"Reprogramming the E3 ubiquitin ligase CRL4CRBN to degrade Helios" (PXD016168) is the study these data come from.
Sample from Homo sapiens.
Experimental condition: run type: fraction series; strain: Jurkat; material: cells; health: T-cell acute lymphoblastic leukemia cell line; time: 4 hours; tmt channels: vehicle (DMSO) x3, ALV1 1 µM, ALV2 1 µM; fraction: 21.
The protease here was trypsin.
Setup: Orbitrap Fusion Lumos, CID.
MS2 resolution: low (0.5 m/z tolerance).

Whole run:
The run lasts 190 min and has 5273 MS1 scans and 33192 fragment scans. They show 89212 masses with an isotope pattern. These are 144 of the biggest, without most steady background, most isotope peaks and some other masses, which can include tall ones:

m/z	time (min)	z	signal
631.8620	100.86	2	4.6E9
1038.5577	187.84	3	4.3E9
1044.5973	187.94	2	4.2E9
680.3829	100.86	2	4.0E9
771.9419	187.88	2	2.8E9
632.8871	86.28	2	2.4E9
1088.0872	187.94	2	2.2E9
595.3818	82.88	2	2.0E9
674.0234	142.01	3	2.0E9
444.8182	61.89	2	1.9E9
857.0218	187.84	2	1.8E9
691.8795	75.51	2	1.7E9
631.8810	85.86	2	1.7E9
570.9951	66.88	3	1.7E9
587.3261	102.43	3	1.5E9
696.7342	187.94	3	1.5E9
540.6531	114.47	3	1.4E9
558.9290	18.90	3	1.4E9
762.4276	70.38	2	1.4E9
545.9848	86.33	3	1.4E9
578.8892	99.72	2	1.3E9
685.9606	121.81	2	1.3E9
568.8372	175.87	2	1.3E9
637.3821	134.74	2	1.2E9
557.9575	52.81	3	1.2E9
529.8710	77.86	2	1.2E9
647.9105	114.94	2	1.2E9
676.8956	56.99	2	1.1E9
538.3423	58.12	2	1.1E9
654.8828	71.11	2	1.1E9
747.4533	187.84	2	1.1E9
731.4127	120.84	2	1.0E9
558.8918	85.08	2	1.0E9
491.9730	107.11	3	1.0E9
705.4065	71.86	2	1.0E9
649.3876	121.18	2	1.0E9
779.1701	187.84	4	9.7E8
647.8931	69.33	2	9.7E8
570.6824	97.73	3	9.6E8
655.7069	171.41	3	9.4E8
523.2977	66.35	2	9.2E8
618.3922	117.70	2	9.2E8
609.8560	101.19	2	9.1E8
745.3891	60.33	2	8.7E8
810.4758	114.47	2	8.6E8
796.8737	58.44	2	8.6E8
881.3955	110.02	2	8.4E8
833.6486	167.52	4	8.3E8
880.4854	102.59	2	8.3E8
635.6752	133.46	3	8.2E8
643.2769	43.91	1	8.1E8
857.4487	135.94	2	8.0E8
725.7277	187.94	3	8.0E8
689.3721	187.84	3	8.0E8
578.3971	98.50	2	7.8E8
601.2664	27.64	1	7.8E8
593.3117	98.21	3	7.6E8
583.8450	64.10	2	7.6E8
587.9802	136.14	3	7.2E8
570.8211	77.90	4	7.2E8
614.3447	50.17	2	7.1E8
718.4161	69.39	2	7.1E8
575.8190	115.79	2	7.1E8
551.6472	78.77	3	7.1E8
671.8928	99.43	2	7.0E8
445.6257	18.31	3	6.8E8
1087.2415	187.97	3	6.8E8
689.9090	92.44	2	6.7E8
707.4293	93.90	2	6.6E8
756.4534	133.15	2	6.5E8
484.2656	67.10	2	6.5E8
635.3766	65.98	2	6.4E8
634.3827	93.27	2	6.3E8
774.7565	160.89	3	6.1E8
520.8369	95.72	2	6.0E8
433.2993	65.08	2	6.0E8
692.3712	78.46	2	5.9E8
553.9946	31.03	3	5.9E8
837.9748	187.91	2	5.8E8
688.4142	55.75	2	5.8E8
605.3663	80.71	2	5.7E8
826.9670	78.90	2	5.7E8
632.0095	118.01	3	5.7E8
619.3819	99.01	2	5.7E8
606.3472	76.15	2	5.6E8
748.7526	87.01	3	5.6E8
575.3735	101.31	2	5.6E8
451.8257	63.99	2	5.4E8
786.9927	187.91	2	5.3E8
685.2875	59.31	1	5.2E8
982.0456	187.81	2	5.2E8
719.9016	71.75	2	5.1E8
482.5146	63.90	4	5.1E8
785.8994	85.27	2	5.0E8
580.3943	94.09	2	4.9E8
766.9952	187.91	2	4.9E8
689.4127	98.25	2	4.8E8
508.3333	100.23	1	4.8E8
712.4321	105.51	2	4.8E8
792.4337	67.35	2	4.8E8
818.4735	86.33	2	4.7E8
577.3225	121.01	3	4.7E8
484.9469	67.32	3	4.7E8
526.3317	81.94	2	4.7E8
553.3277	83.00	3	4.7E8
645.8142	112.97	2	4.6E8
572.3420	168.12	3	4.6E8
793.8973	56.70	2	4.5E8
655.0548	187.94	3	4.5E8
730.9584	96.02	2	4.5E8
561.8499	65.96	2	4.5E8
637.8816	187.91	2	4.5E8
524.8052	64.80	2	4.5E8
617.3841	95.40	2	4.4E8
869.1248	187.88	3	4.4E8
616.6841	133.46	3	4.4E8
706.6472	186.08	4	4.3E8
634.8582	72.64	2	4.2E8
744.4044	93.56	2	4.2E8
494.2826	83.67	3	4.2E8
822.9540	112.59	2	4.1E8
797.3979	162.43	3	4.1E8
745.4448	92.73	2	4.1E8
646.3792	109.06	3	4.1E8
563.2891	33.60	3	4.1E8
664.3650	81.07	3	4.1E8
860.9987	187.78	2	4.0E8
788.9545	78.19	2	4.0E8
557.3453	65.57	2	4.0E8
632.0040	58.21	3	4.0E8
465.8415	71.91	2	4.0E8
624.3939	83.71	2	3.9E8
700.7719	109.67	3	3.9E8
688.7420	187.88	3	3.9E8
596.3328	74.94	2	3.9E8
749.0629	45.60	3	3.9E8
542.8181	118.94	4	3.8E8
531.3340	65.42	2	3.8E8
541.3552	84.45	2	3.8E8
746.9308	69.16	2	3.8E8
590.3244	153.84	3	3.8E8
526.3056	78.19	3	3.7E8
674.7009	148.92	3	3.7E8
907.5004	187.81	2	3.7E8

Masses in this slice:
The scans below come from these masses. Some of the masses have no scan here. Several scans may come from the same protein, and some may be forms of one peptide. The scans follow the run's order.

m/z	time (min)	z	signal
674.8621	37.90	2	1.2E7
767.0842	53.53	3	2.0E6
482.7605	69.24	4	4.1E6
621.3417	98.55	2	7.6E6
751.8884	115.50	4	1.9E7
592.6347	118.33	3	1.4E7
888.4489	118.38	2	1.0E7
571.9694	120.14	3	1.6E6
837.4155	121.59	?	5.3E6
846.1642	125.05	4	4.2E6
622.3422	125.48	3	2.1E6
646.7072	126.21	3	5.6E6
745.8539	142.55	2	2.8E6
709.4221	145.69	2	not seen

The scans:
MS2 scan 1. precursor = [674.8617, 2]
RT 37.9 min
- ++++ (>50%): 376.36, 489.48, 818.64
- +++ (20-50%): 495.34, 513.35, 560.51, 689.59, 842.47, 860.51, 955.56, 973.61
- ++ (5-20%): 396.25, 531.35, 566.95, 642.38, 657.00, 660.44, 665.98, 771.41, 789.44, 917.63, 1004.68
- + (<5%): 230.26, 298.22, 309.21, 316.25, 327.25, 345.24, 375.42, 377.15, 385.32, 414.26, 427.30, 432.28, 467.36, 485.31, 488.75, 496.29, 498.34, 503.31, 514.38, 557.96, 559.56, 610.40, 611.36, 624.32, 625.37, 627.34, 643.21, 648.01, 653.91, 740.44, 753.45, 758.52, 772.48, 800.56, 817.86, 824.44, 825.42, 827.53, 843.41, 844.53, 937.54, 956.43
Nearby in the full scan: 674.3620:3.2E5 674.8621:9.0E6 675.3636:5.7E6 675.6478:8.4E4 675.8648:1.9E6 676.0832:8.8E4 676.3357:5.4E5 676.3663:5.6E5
Candidate: ESQSVEEALK[+229.1629] [0.99]
Source protein: GMP synthase [glutamine-hydrolyzing] (GMPS, P49915)
Identified fragments: 376.36 y1, 489.48 y2, 560.51 y3, 689.59 y4, 818.64 y5, 917.63 y6, 1004.68 y7, 566.95 y8 2+, 432.28 b4, 531.35 b5, 660.44 b6, 789.44 b7, 860.51 b8, 973.61 b9, 800.56 y5-H2O, 557.96 y8-H2O 2+, 327.25 b3-H2O, 414.26 b4-H2O, 513.35 b5-H2O, 642.38 b6-H2O, 771.41 b7-H2O, 842.47 b8-H2O, 955.56 b9-H2O, 503.31 a5, 665.98 p-H2O 2+, 643.21 b6-H2O isotope, 956.43 b9-H2O isotope

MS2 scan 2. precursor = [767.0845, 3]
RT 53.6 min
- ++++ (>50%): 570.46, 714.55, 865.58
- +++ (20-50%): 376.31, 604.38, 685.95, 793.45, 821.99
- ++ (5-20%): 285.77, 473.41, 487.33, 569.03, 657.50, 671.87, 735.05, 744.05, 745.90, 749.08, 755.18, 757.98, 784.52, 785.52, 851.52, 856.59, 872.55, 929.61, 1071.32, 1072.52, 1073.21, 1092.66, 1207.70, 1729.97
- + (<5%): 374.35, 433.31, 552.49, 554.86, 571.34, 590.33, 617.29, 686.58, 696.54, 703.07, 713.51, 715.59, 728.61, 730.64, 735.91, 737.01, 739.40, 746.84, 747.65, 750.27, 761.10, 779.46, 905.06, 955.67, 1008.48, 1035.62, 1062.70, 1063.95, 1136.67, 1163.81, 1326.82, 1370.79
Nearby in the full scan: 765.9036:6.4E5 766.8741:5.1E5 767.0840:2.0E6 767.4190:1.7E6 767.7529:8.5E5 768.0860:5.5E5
Candidate: [+229.1629]-C[+57.0215]K[+229.1629]PEYAYGSAGSPPK[+229.1629] [0.99]
Source protein: Peptidyl-prolyl cis-trans isomerase FKBP4 (FKBP4, Q02790)
Identified fragments: 376.31 y1, 473.41 y2, 570.46 y3, 285.77 y3 2+, 657.50 y4, 714.55 y5, 785.52 y6, 872.55 y7, 929.61 y8, 1092.66 y9, 1163.81 y10, 1326.82 y11, 728.61 y12 2+, 747.65 b2, 374.35 b2 2+, 487.33 b4 2+, 1136.67 b5, 569.03 b5 2+, 1207.70 b6, 604.38 b6 2+, 1370.79 b7, 685.95 b7 2+, 757.98 b9 2+, 793.45 b10 2+, 821.99 b11 2+, 1729.97 b12, 865.58 b12 2+, 552.49 y3-H2O, 696.54 y5-H2O, 749.08 b9-H2O 2+, 784.52 b10-H2O 2+, 856.59 b12-H2O 2+, 905.06 b13-H2O 2+, 571.34 y3 isotope, 715.59 y5 isotope

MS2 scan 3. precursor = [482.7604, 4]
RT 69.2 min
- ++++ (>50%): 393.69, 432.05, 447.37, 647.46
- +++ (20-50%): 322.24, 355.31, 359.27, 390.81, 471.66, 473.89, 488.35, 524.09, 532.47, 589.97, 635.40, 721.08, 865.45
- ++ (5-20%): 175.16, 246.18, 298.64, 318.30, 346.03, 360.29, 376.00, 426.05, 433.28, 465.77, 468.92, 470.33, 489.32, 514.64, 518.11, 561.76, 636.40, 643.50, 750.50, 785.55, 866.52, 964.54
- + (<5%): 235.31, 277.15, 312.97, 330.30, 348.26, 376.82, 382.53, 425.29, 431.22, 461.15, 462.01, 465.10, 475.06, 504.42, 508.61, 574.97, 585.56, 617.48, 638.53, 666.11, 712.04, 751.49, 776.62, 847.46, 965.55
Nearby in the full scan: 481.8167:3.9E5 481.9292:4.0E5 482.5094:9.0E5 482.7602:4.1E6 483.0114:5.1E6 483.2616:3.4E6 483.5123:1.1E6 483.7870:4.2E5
Candidate: [+229.1629]-RGEAHLAVN[+0.9840]DFELAR [0.99]
Source protein: Peptidyl-prolyl cis-trans isomerase FKBP4 (FKBP4, Q02790)
Identified fragments: 175.16 y1, 246.18 y2, 359.27 y3, 488.35 y4, 635.40 y5, 318.30 y5 2+, 750.50 y6, 865.45 y7, 964.54 y8, 574.97 y10 2+, 390.81 b5 2+, 447.37 b6 2+, 532.47 b8 2+, 355.31 b8 3+, 589.97 b9 2+, 393.69 b9 3+, 647.46 b10 2+, 432.05 b10 3+, 721.08 b11 2+, 785.55 b12 2+, 561.76 b13 3+, 470.33 y4-H2O, 847.46 y7-H2O, 425.29 b2-H2O, 322.24 b4 2+ or b7 3+, 473.89 b7-H2O 2+ or y8-H2O 2+, 518.11 y9 2+ or b12-H2O 3+, 524.09 b12 3+ or b8-NH3 2+, 360.29 y3 isotope, 489.32 y4 isotope, 636.40 y5 isotope, 751.49 y6 isotope, 866.52 y7 isotope, 965.55 y8 isotope

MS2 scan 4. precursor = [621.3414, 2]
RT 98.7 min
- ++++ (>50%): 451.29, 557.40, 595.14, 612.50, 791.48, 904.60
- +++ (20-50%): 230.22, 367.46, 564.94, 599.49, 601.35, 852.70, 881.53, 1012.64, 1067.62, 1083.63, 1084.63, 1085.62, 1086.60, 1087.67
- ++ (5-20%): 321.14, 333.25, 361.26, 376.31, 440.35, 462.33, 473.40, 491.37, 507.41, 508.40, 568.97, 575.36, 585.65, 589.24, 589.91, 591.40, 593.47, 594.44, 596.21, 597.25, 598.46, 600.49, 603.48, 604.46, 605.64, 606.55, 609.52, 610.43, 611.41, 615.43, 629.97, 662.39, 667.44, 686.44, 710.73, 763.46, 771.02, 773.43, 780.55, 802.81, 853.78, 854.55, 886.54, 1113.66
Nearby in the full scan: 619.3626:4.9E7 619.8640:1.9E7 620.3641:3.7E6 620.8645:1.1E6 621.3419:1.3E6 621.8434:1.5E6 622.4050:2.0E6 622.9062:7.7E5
Candidate: [+229.1629]-MTLSEIYR [0.99]
Source protein: Forkhead box protein J2 (FOXJ2, Q9P0K8)
Identified fragments: 451.29 y3, 667.44 y5, 780.55 y6, 881.53 y7, 361.26 b1, 462.33 b2, 575.36 b3, 662.39 b4, 791.48 b5, 904.60 b6, 1067.62 b7, 557.40 b3-H2O, 773.43 b5-H2O, 886.54 b6-H2O, 333.25 a1, 763.46 y6-NH3 or a5, 612.50 p-H2O 2+

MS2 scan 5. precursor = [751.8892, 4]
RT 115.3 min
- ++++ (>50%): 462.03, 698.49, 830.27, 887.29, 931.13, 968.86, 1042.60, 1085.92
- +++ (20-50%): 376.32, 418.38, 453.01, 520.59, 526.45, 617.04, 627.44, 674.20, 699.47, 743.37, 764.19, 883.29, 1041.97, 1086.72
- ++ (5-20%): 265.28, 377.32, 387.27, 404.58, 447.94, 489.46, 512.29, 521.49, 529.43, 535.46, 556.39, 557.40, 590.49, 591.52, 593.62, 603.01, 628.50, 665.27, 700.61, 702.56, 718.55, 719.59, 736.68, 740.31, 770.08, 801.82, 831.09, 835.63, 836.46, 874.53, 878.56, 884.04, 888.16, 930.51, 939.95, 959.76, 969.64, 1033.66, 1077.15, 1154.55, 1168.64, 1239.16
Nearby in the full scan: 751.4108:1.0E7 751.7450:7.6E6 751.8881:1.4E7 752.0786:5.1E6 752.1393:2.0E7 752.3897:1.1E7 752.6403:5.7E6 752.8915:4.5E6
Candidate: [+229.1629]-VINAAHSFYNGTTTLPISDEDRTPR [0.99]
Source protein: GMP synthase [glutamine-hydrolyzing] (GMPS, P49915)
Identified fragments: 529.43 y4, 265.28 y4 2+, 387.27 y6 2+, 593.62 y10 2+, 801.82 y14 2+, 830.27 y15 2+, 887.29 y16 2+, 968.86 y17 2+, 1041.97 y18 2+, 1085.92 y19 2+, 1154.55 y20 2+, 770.08 y20 3+, 556.39 b3, 627.44 b4, 698.49 b5, 835.63 b6, 418.38 b6 2+, 462.03 b7 2+, 535.46 b8 2+, 617.04 b9 2+, 674.20 b10 2+, 702.56 b11 2+, 512.29 y4-NH3, 1168.64 y10-NH3, 628.50 b4 isotope, 699.47 b5 isotope

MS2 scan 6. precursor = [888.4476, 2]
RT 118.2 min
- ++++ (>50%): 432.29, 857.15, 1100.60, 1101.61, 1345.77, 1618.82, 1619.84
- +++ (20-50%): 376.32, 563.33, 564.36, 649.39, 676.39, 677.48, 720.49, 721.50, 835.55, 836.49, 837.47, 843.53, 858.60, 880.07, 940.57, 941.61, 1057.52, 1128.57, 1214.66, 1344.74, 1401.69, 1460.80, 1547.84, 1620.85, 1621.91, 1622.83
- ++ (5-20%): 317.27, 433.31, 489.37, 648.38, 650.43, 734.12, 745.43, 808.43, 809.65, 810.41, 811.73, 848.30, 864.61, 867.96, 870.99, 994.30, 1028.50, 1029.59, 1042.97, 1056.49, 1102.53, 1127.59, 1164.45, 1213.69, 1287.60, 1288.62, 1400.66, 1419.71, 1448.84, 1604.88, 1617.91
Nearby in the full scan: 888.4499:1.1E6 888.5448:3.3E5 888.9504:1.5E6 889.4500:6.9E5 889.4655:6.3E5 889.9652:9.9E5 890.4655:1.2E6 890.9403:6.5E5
Candidate: [+229.1629]-SDMIC[+57.0215]GYAC[+57.0215]LK[+229.1629] [0.99]
Source protein: Caspase-2 (CASP2, P42575)
Identified fragments: 376.32 y1, 489.37 y2, 649.39 y3, 720.49 y4, 940.57 y6, 1100.60 y7, 1213.69 y8, 1344.74 y9, 317.27 b1, 432.29 b2, 563.33 b3, 676.39 b4, 836.49 b5, 1056.49 b7, 1127.59 b8, 1287.60 b9, 1400.66 b10, 648.38 a4, 808.43 a5, 1028.50 a7, 433.31 b2 isotope, 564.36 b3 isotope, 650.43 y3 isotope

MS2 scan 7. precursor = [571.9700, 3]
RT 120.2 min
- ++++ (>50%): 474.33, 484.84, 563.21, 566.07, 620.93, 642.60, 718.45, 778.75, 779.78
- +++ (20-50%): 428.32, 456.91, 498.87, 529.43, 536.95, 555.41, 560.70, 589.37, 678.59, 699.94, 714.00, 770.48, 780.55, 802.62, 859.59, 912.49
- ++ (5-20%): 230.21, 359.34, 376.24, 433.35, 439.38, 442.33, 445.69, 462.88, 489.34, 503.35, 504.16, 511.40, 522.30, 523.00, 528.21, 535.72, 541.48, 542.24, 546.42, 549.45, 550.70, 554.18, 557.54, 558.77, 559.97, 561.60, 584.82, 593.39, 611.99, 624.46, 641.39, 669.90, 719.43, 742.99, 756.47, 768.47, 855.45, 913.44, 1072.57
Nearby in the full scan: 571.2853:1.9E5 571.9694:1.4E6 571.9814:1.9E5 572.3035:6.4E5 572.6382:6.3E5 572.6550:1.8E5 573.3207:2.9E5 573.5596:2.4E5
Candidate: [+229.1629]-VLSLC[+57.0215]GHEDWIR [0.99]
Source protein: Elongator complex protein 2 (ELP2, Q6IA86)
Identified fragments: 474.33 y3, 589.37 y4, 718.45 y5, 855.45 y6, 428.32 y6 2+, 912.49 y7, 456.91 y7 2+, 1072.57 y8, 536.95 y8 2+, 593.39 y9 2+, 462.88 y11 3+, 442.33 b2, 529.43 b3, 642.60 b4, 802.62 b5, 859.59 b6, 498.87 b7 2+, 563.21 b8 2+, 620.93 b9 2+, 714.00 b10 2+, 770.48 b11 2+, 511.40 b3-H2O, 624.46 b4-H2O, 611.99 b9-H2O 2+, 566.07 p-H2O 3+, 719.43 y5 isotope, 913.44 y7 isotope

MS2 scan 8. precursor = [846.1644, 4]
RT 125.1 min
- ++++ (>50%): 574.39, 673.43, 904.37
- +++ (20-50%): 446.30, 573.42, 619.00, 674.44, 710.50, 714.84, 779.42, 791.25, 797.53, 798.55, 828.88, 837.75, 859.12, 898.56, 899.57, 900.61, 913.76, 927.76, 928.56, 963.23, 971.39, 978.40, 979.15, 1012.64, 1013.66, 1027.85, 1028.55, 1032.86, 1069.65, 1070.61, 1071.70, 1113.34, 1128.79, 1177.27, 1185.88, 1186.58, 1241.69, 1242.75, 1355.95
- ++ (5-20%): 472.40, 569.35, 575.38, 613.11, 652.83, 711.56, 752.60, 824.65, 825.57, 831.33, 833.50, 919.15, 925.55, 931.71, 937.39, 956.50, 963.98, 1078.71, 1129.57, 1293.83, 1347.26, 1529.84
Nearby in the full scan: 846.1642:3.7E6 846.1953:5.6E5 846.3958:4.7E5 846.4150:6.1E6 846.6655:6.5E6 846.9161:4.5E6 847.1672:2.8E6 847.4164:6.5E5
Candidate: [+229.1629]-TDQVPEINDWTHC[+57.0215]VETSQSQSHTLAIR [0.99]
Source protein: Elongator complex protein 2 (ELP2, Q6IA86)
Identified fragments: 472.40 y4, 573.42 y5, 710.50 y6, 797.53 y7, 925.55 y8, 859.12 y15 2+, 927.76 y16 2+, 619.00 y16 3+, 978.40 y17 2+, 1128.79 y19 2+, 446.30 b2, 574.39 b3, 673.43 b4, 899.57 b6, 1241.69 b9, 833.50 b12 2+, 913.76 b13 2+, 963.23 b14 2+, 1027.85 b15 2+, 1012.64 y9 or b7, 1185.88 y20 2+ or b18 2+, 575.38 b3 isotope, 674.44 b4 isotope, 798.55 y7 isotope, 900.61 b6 isotope

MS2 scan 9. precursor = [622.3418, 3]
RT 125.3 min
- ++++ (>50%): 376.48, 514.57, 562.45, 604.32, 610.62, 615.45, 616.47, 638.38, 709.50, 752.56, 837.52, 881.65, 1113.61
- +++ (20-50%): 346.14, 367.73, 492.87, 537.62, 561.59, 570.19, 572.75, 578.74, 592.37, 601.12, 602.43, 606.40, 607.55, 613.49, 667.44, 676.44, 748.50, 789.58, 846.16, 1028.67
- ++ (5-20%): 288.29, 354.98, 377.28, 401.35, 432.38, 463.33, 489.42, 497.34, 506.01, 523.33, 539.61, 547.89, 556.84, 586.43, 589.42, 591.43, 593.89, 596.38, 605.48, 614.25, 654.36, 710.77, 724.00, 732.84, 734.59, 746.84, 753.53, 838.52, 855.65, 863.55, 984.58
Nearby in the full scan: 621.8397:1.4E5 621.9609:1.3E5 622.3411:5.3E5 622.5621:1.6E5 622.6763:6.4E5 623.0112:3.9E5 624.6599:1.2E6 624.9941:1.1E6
Candidate: [+229.1629]-GSYTAQFEHTILLR [0.99]
Source protein: Methionine aminopeptidase 2 (METAP2, P50579)
Identified fragments: 288.29 y2, 401.35 y3, 514.57 y4, 615.45 y5, 752.56 y6, 881.65 y7, 1028.67 y8, 638.38 b4, 709.50 b5, 837.52 b6, 984.58 b7, 492.87 b7 2+, 1113.61 b8, 676.44 b10 2+, 732.84 b11 2+, 789.58 b12 2+, 846.16 b13 2+, 734.59 y6-H2O, 863.55 y7-H2O, 432.38 y7-H2O 2+, 506.01 y8-H2O 2+, 667.44 b10-H2O 2+, 724.00 b11-H2O 2+, 616.47 p-H2O 3+, 753.53 y6 isotope, 838.52 b6 isotope

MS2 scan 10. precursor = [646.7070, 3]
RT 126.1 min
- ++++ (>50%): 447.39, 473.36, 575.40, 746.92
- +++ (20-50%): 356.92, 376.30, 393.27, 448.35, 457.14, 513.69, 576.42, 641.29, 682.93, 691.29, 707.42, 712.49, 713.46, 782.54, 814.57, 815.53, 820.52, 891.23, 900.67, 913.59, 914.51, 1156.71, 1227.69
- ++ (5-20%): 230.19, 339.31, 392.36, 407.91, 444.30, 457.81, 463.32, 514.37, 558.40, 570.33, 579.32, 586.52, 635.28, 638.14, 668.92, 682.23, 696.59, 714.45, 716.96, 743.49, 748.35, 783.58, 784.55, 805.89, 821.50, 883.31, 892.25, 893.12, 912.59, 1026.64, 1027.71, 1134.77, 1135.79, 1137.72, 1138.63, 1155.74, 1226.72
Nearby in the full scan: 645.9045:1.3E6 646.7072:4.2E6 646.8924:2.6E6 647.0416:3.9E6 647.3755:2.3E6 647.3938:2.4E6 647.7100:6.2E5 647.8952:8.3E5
Candidate: [+229.1629]-VDEAVAVLQ[+0.9840]AHQAK[+229.1629] [0.95]
Source protein: Polyadenylate-binding protein 1 (PABPC1, P11940) (or a close relative)
Identified fragments: 376.30 y1, 447.39 y2, 575.40 y3, 712.49 y4, 356.92 y4 2+, 392.36 y5 2+, 912.59 y6, 444.30 b2, 743.49 b5, 814.57 b6, 913.59 b7, 1026.64 b8, 1155.74 b9, 1226.72 b10, 558.40 y3-NH3, 1137.72 b9-H2O, 513.69 y7 2+ or b8 2+, 448.35 y2 isotope, 576.42 y3 isotope, 914.51 b7 isotope, 1027.71 b8 isotope

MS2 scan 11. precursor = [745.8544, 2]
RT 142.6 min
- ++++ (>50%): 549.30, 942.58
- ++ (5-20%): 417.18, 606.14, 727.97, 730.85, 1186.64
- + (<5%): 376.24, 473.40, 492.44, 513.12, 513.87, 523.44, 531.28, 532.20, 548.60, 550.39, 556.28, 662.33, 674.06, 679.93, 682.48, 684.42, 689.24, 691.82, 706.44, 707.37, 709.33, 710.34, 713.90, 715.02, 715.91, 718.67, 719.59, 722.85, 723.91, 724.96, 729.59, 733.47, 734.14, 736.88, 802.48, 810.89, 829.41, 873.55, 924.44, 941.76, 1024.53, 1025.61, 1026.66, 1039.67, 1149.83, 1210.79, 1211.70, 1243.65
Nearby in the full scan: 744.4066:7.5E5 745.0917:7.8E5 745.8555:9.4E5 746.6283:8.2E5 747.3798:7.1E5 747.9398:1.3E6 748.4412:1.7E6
Candidate: [+229.1629]-YYGESLPFGDN [0.99]
Source protein: Lysosomal Pro-X carboxypeptidase (PRCP, P42785)
Identified fragments: 549.30 y5, 662.33 y6, 829.41 b5, 942.58 b6, 1186.64 b8, 531.28 y5-H2O, 532.20 y5-NH3, 924.44 b6-H2O, 736.88 p-H2O 2+, 550.39 y5 isotope

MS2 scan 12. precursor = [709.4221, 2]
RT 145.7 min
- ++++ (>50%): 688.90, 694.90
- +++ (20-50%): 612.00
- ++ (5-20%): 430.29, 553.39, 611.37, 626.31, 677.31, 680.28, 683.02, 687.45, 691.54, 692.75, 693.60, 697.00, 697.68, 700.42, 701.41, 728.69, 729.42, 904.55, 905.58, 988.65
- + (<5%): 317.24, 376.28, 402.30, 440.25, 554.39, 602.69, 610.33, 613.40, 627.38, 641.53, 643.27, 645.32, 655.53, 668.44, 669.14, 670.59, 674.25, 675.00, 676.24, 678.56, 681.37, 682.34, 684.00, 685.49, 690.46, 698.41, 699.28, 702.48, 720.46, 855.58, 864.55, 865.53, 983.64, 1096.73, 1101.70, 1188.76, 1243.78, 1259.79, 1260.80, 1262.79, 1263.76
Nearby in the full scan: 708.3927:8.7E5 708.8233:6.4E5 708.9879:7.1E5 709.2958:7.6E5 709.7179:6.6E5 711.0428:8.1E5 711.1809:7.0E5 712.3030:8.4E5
Candidate: [+229.1629]-SLPQSIQLFR [0.90]
Source protein: MutS protein homolog 5 (MSH5, O43196)
Identified fragments: 988.65 y8, 1101.70 y9, 317.24 b1, 430.29 b2, 655.53 b4, 855.58 b6, 983.64 b7, 1096.73 b8, 1243.78 b9, 402.30 a2, 700.42 p-H2O 2+

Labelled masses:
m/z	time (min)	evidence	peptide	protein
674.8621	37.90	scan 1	ESQSVEEALK[+229.1629]	GMPS
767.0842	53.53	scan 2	[+229.1629]-C[+57.0215]K[+229.1629]PEYAYGSAGSPPK[+229.1629]	FKBP4
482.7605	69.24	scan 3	[+229.1629]-RGEAHLAVN[+0.9840]DFELAR	FKBP4
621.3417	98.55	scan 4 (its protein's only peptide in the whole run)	[+229.1629]-MTLSEIYR	FOXJ2 (rests on one peptide)
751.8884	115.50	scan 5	[+229.1629]-VINAAHSFYNGTTTLPISDEDRTPR	GMPS
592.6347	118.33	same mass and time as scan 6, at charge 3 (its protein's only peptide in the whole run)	[+229.1629]-SDMIC[+57.0215]GYAC[+57.0215]LK[+229.1629]	CASP2 (rests on one peptide)
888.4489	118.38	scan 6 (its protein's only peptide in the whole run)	[+229.1629]-SDMIC[+57.0215]GYAC[+57.0215]LK[+229.1629]	CASP2 (rests on one peptide)
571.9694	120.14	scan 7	[+229.1629]-VLSLC[+57.0215]GHEDWIR	ELP2
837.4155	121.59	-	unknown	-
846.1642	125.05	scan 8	[+229.1629]-TDQVPEINDWTHC[+57.0215]VETSQSQSHTLAIR	ELP2
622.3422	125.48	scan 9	[+229.1629]-GSYTAQFEHTILLR	METAP2
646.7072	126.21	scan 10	[+229.1629]-VDEAVAVLQ[+0.9840]AHQAK[+229.1629]	PABPC1 (or a close relative)
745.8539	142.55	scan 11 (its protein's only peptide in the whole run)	[+229.1629]-YYGESLPFGDN	PRCP (rests on one peptide)
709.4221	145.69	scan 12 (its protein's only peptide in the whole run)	[+229.1629]-SLPQSIQLFR	MSH5 (rests on one peptide)

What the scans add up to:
- Scans 1 and 5: 2 peptides of GMP synthase [glutamine-hydrolyzing] (GMPS, P49915). These scans cover residues 279-288 and 296-320 of its 693 residues.
- Scans 2 and 3: 2 peptides of Peptidyl-prolyl cis-trans isomerase FKBP4 (FKBP4, Q02790). These scans cover residues 107-121 and 359-373 of its 459 residues.
- Scans 7 and 8: 2 peptides of Elongator complex protein 2 (ELP2, Q6IA86). These scans cover residues 200-211 and 757-783 of its 826 residues.